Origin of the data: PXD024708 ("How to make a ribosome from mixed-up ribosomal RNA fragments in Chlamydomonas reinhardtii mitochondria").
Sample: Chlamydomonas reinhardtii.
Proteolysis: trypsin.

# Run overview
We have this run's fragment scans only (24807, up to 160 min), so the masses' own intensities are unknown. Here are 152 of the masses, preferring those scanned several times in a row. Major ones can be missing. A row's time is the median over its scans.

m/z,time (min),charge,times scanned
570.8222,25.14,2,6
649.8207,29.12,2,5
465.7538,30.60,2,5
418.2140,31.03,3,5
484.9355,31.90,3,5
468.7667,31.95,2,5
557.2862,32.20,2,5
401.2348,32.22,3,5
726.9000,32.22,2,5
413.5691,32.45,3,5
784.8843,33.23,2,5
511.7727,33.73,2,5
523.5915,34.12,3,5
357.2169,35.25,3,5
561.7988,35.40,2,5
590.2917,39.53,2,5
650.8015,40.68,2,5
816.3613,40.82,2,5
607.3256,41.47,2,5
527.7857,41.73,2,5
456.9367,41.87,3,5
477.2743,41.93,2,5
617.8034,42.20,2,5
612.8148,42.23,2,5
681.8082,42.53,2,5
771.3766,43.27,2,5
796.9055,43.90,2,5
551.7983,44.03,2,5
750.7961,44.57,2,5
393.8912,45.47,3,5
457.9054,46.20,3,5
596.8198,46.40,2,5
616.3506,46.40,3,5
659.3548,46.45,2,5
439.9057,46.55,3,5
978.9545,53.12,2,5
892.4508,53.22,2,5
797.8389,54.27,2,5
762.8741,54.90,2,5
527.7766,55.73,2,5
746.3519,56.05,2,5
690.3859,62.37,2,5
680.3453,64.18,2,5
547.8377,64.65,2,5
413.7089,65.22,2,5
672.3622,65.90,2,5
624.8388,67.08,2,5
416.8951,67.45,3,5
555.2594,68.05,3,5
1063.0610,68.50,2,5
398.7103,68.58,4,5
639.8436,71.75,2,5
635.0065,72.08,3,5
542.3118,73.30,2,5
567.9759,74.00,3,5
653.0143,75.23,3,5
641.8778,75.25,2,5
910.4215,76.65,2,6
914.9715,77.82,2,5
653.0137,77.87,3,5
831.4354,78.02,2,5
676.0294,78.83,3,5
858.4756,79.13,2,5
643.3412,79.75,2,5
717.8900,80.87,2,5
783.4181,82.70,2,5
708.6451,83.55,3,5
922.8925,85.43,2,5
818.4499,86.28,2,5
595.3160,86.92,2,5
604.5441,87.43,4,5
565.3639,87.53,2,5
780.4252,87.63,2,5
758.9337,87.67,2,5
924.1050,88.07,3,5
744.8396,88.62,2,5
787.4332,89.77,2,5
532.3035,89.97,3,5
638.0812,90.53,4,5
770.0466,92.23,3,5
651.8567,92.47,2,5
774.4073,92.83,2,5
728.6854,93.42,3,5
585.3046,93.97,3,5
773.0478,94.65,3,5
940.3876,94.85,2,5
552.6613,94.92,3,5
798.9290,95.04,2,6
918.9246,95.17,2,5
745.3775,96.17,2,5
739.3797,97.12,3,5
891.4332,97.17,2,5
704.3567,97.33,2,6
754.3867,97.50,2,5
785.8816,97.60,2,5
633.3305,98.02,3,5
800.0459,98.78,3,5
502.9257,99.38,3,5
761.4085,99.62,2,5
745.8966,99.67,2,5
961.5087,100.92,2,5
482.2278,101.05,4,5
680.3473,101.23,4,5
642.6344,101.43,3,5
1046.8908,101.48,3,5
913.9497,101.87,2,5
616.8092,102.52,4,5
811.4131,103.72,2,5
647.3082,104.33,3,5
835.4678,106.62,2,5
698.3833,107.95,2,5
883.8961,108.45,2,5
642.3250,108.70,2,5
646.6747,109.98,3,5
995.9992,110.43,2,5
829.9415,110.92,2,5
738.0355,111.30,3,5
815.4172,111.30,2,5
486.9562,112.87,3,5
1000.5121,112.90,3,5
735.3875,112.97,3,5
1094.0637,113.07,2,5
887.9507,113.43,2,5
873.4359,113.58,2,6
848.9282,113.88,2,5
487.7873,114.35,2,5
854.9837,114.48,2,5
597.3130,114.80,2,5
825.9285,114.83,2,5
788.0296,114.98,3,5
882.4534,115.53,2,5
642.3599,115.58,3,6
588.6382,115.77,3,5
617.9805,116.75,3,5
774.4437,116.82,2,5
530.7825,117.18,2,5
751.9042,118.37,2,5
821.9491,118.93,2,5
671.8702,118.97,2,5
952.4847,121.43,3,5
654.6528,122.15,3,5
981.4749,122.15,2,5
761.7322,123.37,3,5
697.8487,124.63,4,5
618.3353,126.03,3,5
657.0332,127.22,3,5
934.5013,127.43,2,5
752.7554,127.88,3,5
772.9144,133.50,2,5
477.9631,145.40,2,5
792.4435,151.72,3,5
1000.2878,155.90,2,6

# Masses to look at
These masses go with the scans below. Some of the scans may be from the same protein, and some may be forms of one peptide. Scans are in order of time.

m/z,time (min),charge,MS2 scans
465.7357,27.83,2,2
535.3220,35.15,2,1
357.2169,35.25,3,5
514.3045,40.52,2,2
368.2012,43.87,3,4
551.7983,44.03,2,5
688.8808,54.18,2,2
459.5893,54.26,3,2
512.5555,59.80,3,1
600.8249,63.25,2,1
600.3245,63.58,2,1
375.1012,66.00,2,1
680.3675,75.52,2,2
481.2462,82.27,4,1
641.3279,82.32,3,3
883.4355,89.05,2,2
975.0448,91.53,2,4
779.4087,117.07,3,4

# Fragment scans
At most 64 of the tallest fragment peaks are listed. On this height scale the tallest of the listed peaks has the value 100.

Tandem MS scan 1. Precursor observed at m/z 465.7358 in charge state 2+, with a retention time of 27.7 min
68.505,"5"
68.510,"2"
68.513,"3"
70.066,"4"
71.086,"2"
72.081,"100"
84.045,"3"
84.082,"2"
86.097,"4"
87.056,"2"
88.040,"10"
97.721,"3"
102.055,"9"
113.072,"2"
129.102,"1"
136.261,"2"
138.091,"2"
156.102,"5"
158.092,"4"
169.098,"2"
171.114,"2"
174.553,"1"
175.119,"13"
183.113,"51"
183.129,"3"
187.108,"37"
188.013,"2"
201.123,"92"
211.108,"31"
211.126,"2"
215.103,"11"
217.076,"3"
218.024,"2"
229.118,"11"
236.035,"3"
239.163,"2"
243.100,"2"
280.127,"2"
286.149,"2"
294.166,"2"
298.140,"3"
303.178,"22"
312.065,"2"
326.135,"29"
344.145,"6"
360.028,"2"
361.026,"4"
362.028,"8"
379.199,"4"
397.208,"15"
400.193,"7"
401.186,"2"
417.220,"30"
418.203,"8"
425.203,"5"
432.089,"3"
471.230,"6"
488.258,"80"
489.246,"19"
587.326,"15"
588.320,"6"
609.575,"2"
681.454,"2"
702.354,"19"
Assignments: 175.119 y1+ +R, 303.178 y3+ +GA, 417.220 y4+ +N, 488.258 y5+ +A, 587.326 y6+ +V, 294.166 y6++, 702.354 y7+ +D, 229.118 b2+ +EV, 344.145 b3+ +D, 158.092 y1-NH3+, 286.149 y3-NH3+, 400.193 y4-NH3+, 471.230 y5-NH3+, 211.108 b2-H2O+, 326.135 b3-H2O+, 425.203 b4-H2O+, 102.055 a1+, 201.123 a2+, 171.114 internal VA, 187.108 internal VD-CO, 215.103 internal VD, 72.081 Imm-V, 84.045 Imm-E-H2O, 87.056 Imm-N, 88.040 Imm-D
Rank 1: EVDVANGAR
Chance of being right: 99%
Protein: 40S ribosomal protein S7 (CHLRE_12g498900v5, A8JGI9)

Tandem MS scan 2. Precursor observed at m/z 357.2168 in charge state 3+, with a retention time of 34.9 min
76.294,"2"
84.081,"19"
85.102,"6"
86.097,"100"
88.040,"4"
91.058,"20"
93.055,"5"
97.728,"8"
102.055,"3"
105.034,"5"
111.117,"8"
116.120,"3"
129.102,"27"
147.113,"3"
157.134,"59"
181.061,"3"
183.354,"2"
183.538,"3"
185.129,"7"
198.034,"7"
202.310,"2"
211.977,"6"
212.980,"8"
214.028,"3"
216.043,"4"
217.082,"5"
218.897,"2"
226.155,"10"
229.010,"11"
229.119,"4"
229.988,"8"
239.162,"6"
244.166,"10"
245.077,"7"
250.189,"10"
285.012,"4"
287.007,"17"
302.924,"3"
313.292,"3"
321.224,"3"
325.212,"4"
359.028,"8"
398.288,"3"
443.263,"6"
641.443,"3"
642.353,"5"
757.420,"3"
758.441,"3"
Assignments: 147.113 y1+ +K, 244.166 y2+ +P, 641.443 y5+ +LRK, 321.224 y5++, 443.263 y7++ +DE, 185.129 b2+ +AL, 129.102 y1-H2O+, 226.155 y2-H2O+, 157.134 a2+, 217.082 internal DE-CO, 229.119 internal LD, 245.077 internal DE, 398.288 internal LRK, 84.081 Imm-K-NH3, 86.097 Imm-L/I, 88.040 Imm-D, 102.055 Imm-E
Rank 1: ALDELRKPK
Chance of being right: 95%
Protein: ATP synthase subunit alpha (atpA, Q96550)

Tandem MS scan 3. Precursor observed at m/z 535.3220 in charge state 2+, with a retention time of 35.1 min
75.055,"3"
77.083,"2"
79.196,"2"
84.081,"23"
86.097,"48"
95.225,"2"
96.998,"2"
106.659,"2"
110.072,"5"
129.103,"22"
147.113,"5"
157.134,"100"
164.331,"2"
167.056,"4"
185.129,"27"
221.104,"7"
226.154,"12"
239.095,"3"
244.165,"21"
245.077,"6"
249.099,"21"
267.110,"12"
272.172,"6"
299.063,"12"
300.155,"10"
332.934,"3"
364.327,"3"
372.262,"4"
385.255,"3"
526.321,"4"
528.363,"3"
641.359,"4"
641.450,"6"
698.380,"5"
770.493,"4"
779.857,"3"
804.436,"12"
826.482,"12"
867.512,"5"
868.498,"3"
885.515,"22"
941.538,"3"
The same neutral mass as scan 2, in a different charge state and at about the same time. Shared peaks include that scan's b2+, y1+, y2+ and y5+.
Assignments: 147.113 y1+ +K, 244.165 y2+ +P, 372.262 y3+ +K, 528.363 y4+ +R, 641.450 y5+ +L, 770.493 y6+ +E, 885.515 y7+ +D, 185.129 b2+ +AL, 300.155 b3+ +D, 698.380 b6+ +ELR, 826.482 b7+ +K, 129.103 y1-H2O+, 226.154 y2-H2O+, 867.512 y7-H2O+, 868.498 y7-NH3+, 157.134 a2+, 526.321 precursor-H2O++, 245.077 internal DE, 84.081 Imm-K-NH3, 86.097 Imm-L/I
Rank 1: ALDELRKPK
Chance of being right: 99%
Protein: ATP synthase subunit alpha (atpA, Q96550)

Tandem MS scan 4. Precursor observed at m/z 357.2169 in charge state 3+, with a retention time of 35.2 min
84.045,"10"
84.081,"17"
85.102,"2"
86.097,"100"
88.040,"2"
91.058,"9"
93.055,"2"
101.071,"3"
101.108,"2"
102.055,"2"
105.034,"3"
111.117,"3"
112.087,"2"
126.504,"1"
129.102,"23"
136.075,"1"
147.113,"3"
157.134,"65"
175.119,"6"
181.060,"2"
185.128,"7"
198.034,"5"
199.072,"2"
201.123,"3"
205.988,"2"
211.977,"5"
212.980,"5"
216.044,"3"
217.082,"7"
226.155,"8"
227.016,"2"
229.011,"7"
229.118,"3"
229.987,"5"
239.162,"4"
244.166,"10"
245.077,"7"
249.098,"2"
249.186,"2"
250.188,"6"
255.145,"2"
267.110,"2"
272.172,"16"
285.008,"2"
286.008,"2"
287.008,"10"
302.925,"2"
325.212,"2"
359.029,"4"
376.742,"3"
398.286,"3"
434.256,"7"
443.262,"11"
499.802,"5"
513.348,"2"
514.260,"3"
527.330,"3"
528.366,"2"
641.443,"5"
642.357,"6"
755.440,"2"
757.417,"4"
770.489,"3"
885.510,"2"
The same precursor as scan 2 and at about the same time. Recurring here: scan 2's b2+, y1+, y2+, y5+ and y7++.
Assignments: 147.113 y1+ +K, 244.166 y2+ +P, 528.366 y4+ +RK, 641.443 y5+ +L, 770.489 y6+ +E, 885.510 y7+ +D, 443.262 y7++, 499.802 y8++ +L, 185.128 b2+ +AL, 129.102 y1-H2O+, 226.155 y2-H2O+, 376.742 y6-H2O++, 434.256 y7-H2O++, 157.134 a2+, 201.123 internal LD-CO, 217.082 internal DE-CO, 229.118 internal LD, 245.077 internal DE, 398.286 internal LRK, 514.260 internal DELR, 527.330 internal ELRK, 84.045 Imm-E-H2O, 84.081 Imm-K-NH3, 86.097 Imm-L/I, 88.040 Imm-D, 101.108 Imm-K, 102.055 Imm-E, 112.087 Imm-R-NH3
Rank 1: ALDELRKPK
Chance of being right: 99%
Protein: ATP synthase subunit alpha (atpA, Q96550)

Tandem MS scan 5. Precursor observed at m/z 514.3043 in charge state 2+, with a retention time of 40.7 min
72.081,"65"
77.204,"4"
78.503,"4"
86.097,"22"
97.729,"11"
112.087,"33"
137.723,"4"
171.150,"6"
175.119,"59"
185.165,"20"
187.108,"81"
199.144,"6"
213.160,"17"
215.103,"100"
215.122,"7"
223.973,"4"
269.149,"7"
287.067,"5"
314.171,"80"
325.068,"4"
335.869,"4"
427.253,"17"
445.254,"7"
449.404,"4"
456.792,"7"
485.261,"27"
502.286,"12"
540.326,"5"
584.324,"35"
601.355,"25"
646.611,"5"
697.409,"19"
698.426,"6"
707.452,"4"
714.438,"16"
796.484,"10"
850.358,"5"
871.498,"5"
Assignments: 175.119 y1+ +R, 502.286 y4+ +GNR, 601.355 y5+ +V, 714.438 y6+ +I, 456.792 y8++ +VV, 215.103 b2+ +DV, 314.171 b3+ +V, 427.253 b4+ +I, 485.261 y4-NH3+, 584.324 y5-NH3+, 697.409 y6-NH3+, 796.484 y7-NH3+, 187.108 a2+, 171.150 internal VV-CO, 185.165 internal VI-CO, 199.144 internal VV, 213.160 internal VI, 72.081 Imm-V, 86.097 Imm-L/I, 112.087 Imm-R-NH3
Rank 1: DVVIVGNRR
Chance of being right: 99%
Protein: 40S ribosomal protein S7 (CHLRE_12g498900v5, A8JGI9)

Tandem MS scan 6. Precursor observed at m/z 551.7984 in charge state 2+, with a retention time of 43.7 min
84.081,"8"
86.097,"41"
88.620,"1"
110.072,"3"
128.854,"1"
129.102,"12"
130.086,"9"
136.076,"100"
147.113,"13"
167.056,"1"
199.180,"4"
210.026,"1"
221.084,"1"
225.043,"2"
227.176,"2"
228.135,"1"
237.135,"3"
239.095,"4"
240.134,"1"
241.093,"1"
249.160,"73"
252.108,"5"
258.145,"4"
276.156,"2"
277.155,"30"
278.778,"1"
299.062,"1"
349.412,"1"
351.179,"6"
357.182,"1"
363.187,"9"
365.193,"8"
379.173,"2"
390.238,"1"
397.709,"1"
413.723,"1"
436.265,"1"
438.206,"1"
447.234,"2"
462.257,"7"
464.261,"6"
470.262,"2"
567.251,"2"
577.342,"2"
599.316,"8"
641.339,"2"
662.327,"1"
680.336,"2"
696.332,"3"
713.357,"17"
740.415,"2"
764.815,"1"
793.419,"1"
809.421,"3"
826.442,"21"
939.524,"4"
Assignments: 147.113 y1+ +K, 276.156 y2+ +E, 363.187 y3+ +S, 462.257 y4+ +V, 599.316 y5+ +H, 713.357 y6+ +N, 357.182 y6++, 826.442 y7+ +I, 413.723 y7++, 939.524 y8+ +L, 470.262 y8++, 277.155 b2+ +YL, 390.238 b3+ +I, 641.339 b5+ +NH, 740.415 b6+ +V, 129.102 y1-H2O+, 130.086 y1-NH3+, 258.145 y2-H2O+, 696.332 y6-NH3+, 249.160 a2+, 199.180 internal LI-CO, 227.176 internal LI, 228.135 internal IN, 237.135 internal HV, 252.108 internal NH, 351.179 internal NHV, 365.193 internal INH, 438.206 internal NHVS, 464.261 internal INHV, 84.081 Imm-K-NH3, 86.097 Imm-L/I, 110.072 Imm-H, 136.076 Imm-Y
Rank 1: YLINHVSEK
Chance of being right: 99%
Protein: ATP synthase subunit alpha (atpA, Q96550)

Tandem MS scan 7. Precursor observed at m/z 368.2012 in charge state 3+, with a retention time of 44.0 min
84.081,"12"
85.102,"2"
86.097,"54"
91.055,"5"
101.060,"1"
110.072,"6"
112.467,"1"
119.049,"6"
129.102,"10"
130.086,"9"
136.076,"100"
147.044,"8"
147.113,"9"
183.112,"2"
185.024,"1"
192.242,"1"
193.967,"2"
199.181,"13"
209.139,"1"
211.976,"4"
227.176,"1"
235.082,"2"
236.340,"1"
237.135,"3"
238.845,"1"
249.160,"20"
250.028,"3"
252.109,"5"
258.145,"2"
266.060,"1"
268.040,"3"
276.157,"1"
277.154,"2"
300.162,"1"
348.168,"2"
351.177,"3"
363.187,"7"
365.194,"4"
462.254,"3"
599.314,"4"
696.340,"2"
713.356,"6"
Same neutral mass as scan 6, at another charge and at about the same time. Recurring here: that scan's b2+, y1+, y2+, y3+, y4+, y5+ and y6+.
Assignments: 147.113 y1+ +K, 276.157 y2+ +E, 363.187 y3+ +S, 462.254 y4+ +V, 599.314 y5+ +H, 300.162 y5++, 713.356 y6+ +N, 277.154 b2+ +YL, 129.102 y1-H2O+, 130.086 y1-NH3+, 258.145 y2-H2O+, 696.340 y6-NH3+, 249.160 a2+, 199.181 internal LI-CO, 209.139 internal HV-CO, 227.176 internal LI, 237.135 internal HV, 252.109 internal NH, 351.177 internal NHV, 365.194 internal INH, 84.081 Imm-K-NH3, 86.097 Imm-L/I, 110.072 Imm-H, 136.076 Imm-Y
Rank 1: YLINHVSEK
Chance of being right: 99%
Protein: ATP synthase subunit alpha (atpA, Q96550)

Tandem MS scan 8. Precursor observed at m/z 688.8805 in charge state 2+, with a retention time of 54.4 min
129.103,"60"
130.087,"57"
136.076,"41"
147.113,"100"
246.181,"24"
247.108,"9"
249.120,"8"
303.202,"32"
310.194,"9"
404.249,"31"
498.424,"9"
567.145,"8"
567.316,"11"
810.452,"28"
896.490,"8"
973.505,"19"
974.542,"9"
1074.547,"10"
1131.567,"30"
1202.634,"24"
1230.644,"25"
Assignments: 147.113 y1+ +K, 246.181 y2+ +V, 303.202 y3+ +G, 404.249 y4+ +T, 567.316 y5+ +Y, 810.452 b7+, 973.505 b8+ +Y, 1074.547 b9+ +T, 1131.567 b10+ +G, 1230.644 b11+ +V, 129.103 y1-H2O+, 130.087 y1-NH3+, 136.076 Imm-Y
Rank 1: QSVREPLYTGVK
Chance of being right: 90%
Protein: ATP synthase subunit alpha (atpA, Q96550)

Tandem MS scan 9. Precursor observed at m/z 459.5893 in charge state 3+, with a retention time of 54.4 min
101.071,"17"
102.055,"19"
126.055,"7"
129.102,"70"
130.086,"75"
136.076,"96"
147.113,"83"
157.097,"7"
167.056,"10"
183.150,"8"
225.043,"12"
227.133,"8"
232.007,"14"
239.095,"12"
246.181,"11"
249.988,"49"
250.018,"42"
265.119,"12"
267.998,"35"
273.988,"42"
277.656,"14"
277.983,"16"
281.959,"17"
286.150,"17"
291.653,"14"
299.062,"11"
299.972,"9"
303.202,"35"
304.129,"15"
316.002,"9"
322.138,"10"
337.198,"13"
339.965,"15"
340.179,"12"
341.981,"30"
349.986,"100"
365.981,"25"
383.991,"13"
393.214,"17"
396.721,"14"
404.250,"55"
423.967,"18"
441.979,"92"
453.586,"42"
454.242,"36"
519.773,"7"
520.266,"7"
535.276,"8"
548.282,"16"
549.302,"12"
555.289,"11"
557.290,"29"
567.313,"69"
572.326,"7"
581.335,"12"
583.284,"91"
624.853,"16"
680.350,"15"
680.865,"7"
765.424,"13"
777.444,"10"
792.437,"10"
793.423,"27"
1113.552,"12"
Same neutral mass as scan 8, at another charge and at about the same time. Shared peaks include scan 8's y1+, y2+, y3+, y4+ and y5+.
Assignments: 147.113 y1+ +K, 246.181 y2+ +V, 303.202 y3+ +G, 404.250 y4+ +T, 567.313 y5+ +Y, 777.444 y7+ +PL, 581.335 y10++ +VRE, 624.853 y11++ +S, 129.102 y1-H2O+, 130.086 y1-NH3+, 549.302 y5-H2O+, 572.326 y10-H2O++, 454.242 b4-NH3+, 227.133 b4-H2O++, 583.284 b5-NH3+, 291.653 b5-H2O++, 340.179 b6-H2O++, 792.437 b7-H2O+, 793.423 b7-NH3+, 396.721 b7-H2O++, 557.290 b10-H2O++, 101.071 a1+, 453.586 precursor-H2O+++, 157.097 internal GV, 265.119 internal YT, 286.150 internal RE, 304.129 internal YTG-H2O, 322.138 internal YTG, 102.055 Imm-E, 136.076 Imm-Y
Rank 1: QSVREPLYTGVK
Chance of being right: 99%
Protein: ATP synthase subunit alpha (atpA, Q96550)

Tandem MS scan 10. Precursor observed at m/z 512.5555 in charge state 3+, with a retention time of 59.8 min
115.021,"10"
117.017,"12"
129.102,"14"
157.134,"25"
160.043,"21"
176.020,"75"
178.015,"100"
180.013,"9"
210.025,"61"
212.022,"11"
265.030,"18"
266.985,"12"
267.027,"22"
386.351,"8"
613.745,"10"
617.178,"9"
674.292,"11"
Assignments: -
Rank 1: not identified

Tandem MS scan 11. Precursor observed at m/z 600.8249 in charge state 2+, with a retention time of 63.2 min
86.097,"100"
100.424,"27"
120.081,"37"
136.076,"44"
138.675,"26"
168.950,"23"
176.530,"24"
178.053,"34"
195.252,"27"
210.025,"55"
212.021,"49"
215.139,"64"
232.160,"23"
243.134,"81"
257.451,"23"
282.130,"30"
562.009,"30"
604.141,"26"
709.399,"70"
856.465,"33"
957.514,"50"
Assignments: 709.399 y6+, 856.465 y7+ +F, 957.514 y8+ +T, 243.134 b2+ +LE, 215.139 a2+, 86.097 Imm-L/I, 120.081 Imm-F, 136.076 Imm-Y
Rank 1: LETFGSVYKR isolated at M+1
Chance of being right: 70%
Other contenders: something unlisted, probability 30%
Protein: 40S ribosomal protein S7 (CHLRE_12g498900v5, A8JGI9), if the peptide is right

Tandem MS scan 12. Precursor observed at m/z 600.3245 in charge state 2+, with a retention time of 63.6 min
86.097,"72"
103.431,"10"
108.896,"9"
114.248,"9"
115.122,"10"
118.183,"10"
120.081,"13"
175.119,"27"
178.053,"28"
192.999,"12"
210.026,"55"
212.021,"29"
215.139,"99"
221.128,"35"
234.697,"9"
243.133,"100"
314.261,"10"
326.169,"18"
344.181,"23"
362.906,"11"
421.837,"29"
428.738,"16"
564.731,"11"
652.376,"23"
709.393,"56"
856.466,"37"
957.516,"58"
Assignments: 175.119 y1+ +R, 652.376 y5+, 709.393 y6+ +G, 856.466 y7+ +F, 428.738 y7++, 957.516 y8+ +T, 243.133 b2+ +LE, 344.181 b3+ +T, 326.169 b3-H2O+, 215.139 a2+, 86.097 Imm-L/I, 120.081 Imm-F
Rank 1: LETFGSVYKR
Chance of being right: 99%
Protein: 40S ribosomal protein S7 (CHLRE_12g498900v5, A8JGI9)

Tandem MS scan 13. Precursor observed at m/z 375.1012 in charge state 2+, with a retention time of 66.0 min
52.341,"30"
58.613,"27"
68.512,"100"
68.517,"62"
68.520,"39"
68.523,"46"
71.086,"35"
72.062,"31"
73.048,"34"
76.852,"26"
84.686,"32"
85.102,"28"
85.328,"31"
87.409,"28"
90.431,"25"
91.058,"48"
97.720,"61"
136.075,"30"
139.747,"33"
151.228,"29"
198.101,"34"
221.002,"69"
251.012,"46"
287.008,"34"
Assignments: -
Rank 1: unassigned

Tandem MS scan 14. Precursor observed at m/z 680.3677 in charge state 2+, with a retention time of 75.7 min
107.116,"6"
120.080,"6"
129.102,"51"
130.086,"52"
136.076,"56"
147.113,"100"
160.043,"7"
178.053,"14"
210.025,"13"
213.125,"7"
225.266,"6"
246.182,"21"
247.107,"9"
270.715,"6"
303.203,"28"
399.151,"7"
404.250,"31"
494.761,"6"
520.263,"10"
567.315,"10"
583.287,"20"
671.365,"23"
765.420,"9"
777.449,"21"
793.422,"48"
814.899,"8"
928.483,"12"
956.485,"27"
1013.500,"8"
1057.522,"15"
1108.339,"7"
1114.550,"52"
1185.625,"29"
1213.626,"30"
Against scan 9, the neutral mass is about 17.03 Da lighter. Recurring here: that scan's y1+, y2+, y3+, y4+, y5+ and y7+.
Assignments: 147.113 y1+ +K, 246.182 y2+ +V, 303.203 y3+ +G, 404.250 y4+ +T, 567.315 y5+ +Y, 777.449 y7+ +PL, 583.287 b5+, 793.422 b7+ +PL, 956.485 b8+ +Y, 1057.522 b9+ +T, 1114.550 b10+ +G, 1213.626 b11+ +V, 129.102 y1-H2O+, 130.086 y1-NH3+, 520.263 b9-H2O++, 1185.625 a11+, 671.365 precursor-H2O++, 136.076 Imm-Y
Rank 1: [Gln->pyro-Glu]-QSVREPLYTGVK
Chance of being right: 99%
Protein: ATP synthase subunit alpha (atpA, Q96550)

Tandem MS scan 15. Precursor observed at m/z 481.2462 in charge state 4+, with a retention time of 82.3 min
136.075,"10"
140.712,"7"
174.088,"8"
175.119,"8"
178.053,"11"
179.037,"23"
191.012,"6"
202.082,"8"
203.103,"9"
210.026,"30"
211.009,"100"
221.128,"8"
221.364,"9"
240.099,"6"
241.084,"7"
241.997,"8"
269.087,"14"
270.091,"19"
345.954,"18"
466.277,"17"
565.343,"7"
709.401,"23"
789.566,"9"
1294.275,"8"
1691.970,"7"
Assignments: 175.119 y1+ +R, 466.277 y3+ +YK, 565.343 y4+ +V, 709.401 y6+ +GS, 202.082 b2+ +NS, 174.088 a2+, 136.075 Imm-Y
Rank 1: NSTEYKLETFGSVYKR
Chance of being right: 90%
Protein: 40S ribosomal protein S7 (CHLRE_12g498900v5, A8JGI9)

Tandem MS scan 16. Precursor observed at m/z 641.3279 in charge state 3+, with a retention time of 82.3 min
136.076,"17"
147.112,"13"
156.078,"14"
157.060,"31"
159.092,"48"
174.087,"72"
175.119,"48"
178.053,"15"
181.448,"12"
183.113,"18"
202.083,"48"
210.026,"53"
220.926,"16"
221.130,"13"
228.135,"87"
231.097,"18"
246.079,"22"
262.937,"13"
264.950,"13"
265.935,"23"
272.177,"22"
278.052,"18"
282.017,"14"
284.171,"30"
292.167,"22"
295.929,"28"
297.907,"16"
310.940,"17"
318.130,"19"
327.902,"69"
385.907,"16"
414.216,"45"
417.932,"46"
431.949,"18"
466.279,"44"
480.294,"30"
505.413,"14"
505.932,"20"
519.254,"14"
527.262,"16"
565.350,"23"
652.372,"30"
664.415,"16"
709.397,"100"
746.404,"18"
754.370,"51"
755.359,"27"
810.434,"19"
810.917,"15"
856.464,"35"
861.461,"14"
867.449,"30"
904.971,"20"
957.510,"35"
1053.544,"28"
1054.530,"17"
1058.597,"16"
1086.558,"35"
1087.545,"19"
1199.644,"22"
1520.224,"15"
The same neutral mass as scan 15, at another charge and at about the same time. Recurring here: scan 15's b2+, y1+, y3+, y4+ and y6+.
Assignments: 175.119 y1+ +R, 466.279 y3+ +YK, 565.350 y4+ +V, 652.372 y5+ +S, 709.397 y6+ +G, 856.464 y7+ +F, 957.510 y8+ +T, 1086.558 y9+ +E, 1199.644 y10+ +L, 810.434 y13++ +EYK, 202.083 b2+ +NS, 174.087 a2+, 318.130 internal STE, 136.076 Imm-Y
Rank 1: NSTEYKLETFGSVYKR
Chance of being right: 99%
Protein: 40S ribosomal protein S7 (CHLRE_12g498900v5, A8JGI9)
Likely interfering peptide: INWLC[Carbamidomethyl]NPVHK, 2+, precursor 640.83. Ions: 147.112 y1+, 228.135 b2+, 284.171 y2+, 414.216 b3+, 480.294 y4+, 754.370 y6+, 867.449 y7+

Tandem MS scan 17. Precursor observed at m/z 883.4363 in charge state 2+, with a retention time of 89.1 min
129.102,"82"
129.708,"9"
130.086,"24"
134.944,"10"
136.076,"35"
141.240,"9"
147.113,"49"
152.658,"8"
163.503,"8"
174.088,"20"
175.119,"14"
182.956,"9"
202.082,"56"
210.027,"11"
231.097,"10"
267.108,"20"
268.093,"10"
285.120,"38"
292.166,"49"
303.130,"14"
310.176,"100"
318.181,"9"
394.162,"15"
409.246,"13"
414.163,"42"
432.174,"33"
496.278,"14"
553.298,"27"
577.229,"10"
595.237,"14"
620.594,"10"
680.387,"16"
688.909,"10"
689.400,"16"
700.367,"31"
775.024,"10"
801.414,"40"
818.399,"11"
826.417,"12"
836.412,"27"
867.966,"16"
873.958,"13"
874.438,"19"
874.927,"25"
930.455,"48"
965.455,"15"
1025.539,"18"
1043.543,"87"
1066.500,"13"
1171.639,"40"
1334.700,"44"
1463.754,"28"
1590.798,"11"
Relative to scan 15, the neutral mass is about 156.10 Da lighter. Shared peaks include scan 15's b2+. Moved by the same mass: that scan's y3+ to 310.176 (y2+ here), y4+ to 409.246 (y3+ here), y6+ to 553.298 (y5+ here).
Assignments: 147.113 y1+ +K, 310.176 y2+ +Y, 409.246 y3+ +V, 496.278 y4+ +S, 553.298 y5+ +G, 700.367 y6+ +F, 801.414 y7+ +T, 930.455 y8+ +E, 1043.543 y9+ +L, 1171.639 y10+ +K, 1334.700 y11+ +Y, 1463.754 y12+ +E, 826.417 y14++ +ST, 202.082 b2+ +NS, 303.130 b3+ +T, 432.174 b4+ +E, 595.237 b5+ +Y, 836.412 b7+ +KL, 965.455 b8+ +E, 1066.500 b9+ +T, 129.102 y1-H2O+, 130.086 y1-NH3+, 292.166 y2-H2O+, 1025.539 y9-H2O+, 285.120 b3-H2O+, 414.163 b4-H2O+, 577.229 b5-H2O+, 818.399 b7-H2O+, 174.088 a2+, 874.438 precursor-H2O++, 874.927 precursor-NH3++, 231.097 internal TE, 394.162 internal TEY, 136.076 Imm-Y
Rank 1: NSTEYKLETFGSVYK
Chance of being right: 99%
Protein: 40S ribosomal protein S7 (CHLRE_12g498900v5, A8JGI9)

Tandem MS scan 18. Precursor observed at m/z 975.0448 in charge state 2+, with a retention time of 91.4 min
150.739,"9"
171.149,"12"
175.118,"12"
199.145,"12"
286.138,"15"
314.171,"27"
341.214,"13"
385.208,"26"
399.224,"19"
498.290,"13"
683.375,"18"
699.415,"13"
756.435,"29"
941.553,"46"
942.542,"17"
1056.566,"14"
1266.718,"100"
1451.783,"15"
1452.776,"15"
Assignments: 175.118 y1+ +R, 699.415 y6+, 756.435 y7+ +G, 941.553 y9+ +GK, 1056.566 y10+ +D, 1266.718 y12+ +PI, 1451.783 y14+ +GQ, 199.145 b2+ +VV, 314.171 b3+ +D, 385.208 b4+ +A, 498.290 b5+ +L, 683.375 b7+ +GQ, 171.149 a2+, 286.138 internal VDA, 399.224 internal VDAL, 1452.776 y14+ isotope
Rank 1: VVDALGQPIDGKGPLTNVR
Chance of being right: 99%
Protein: ATP synthase subunit alpha (atpA, Q96550)

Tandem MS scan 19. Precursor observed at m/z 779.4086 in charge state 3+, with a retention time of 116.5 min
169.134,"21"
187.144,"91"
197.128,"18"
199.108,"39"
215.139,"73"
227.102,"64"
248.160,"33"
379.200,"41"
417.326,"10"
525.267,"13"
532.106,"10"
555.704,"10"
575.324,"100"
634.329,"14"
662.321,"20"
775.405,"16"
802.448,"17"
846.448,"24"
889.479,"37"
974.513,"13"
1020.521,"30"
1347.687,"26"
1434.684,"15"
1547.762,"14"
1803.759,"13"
Assignments: 248.160 y2+ +TK, 379.200 y3+ +M, 575.324 y5+ +PV, 802.448 y7+ +NL, 889.479 y8+ +S, 1020.521 y9+ +M, 215.139 b2+ +IT, 197.128 b2-H2O+, 187.144 a2+, 199.108 internal TP, 227.102 internal PE, 525.267 internal PEINA, 662.321 internal PEINAH
Rank 1: ITPEINAHLAQQMSNLPVMTK
Chance of being right: 90%
Protein: ATP synthase subunit alpha (atpA, Q96550)

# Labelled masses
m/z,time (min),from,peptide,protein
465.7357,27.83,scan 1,EVDVANGAR,40S ribosomal protein S7 (A8JGI9)
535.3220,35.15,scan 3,ALDELRKPK,atpA
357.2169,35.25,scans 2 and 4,ALDELRKPK,atpA
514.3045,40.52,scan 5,DVVIVGNRR,40S ribosomal protein S7 (A8JGI9)
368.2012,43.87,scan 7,YLINHVSEK,atpA
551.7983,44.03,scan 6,YLINHVSEK,atpA
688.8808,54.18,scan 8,QSVREPLYTGVK,atpA
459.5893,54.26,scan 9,QSVREPLYTGVK,atpA
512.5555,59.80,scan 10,no label,-
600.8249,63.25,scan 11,LETFGSVYKR isolated at M+1 (uncertain),"40S ribosomal protein S7 (A8JGI9), if the peptide is right"
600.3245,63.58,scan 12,LETFGSVYKR,40S ribosomal protein S7 (A8JGI9)
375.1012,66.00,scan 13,no label,-
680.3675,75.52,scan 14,[Gln->pyro-Glu]-QSVREPLYTGVK,atpA
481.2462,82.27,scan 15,NSTEYKLETFGSVYKR,40S ribosomal protein S7 (A8JGI9)
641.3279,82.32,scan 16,NSTEYKLETFGSVYKR,40S ribosomal protein S7 (A8JGI9)
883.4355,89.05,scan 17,NSTEYKLETFGSVYK,40S ribosomal protein S7 (A8JGI9)
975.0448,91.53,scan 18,VVDALGQPIDGKGPLTNVR,atpA
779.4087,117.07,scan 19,ITPEINAHLAQQMSNLPVMTK,atpA

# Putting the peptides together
- Scans 1, 5, 12, 15, 16 and 17: 5 peptides of 40S ribosomal protein S7 (CHLRE_12g498900v5, A8JGI9). These scans cover residues 52-60, 94-102 and 163-178 of its 194 residues. Scan 11 may belong here too.
- Scans 2, 3, 4, 6, 7, 8, 9, 14, 18 and 19: 5 peptides of ATP synthase subunit alpha (atpA, Q96550). These scans cover residues 51-59, 64-72, 170-188, 203-214 and 549-569 of its 569 residues.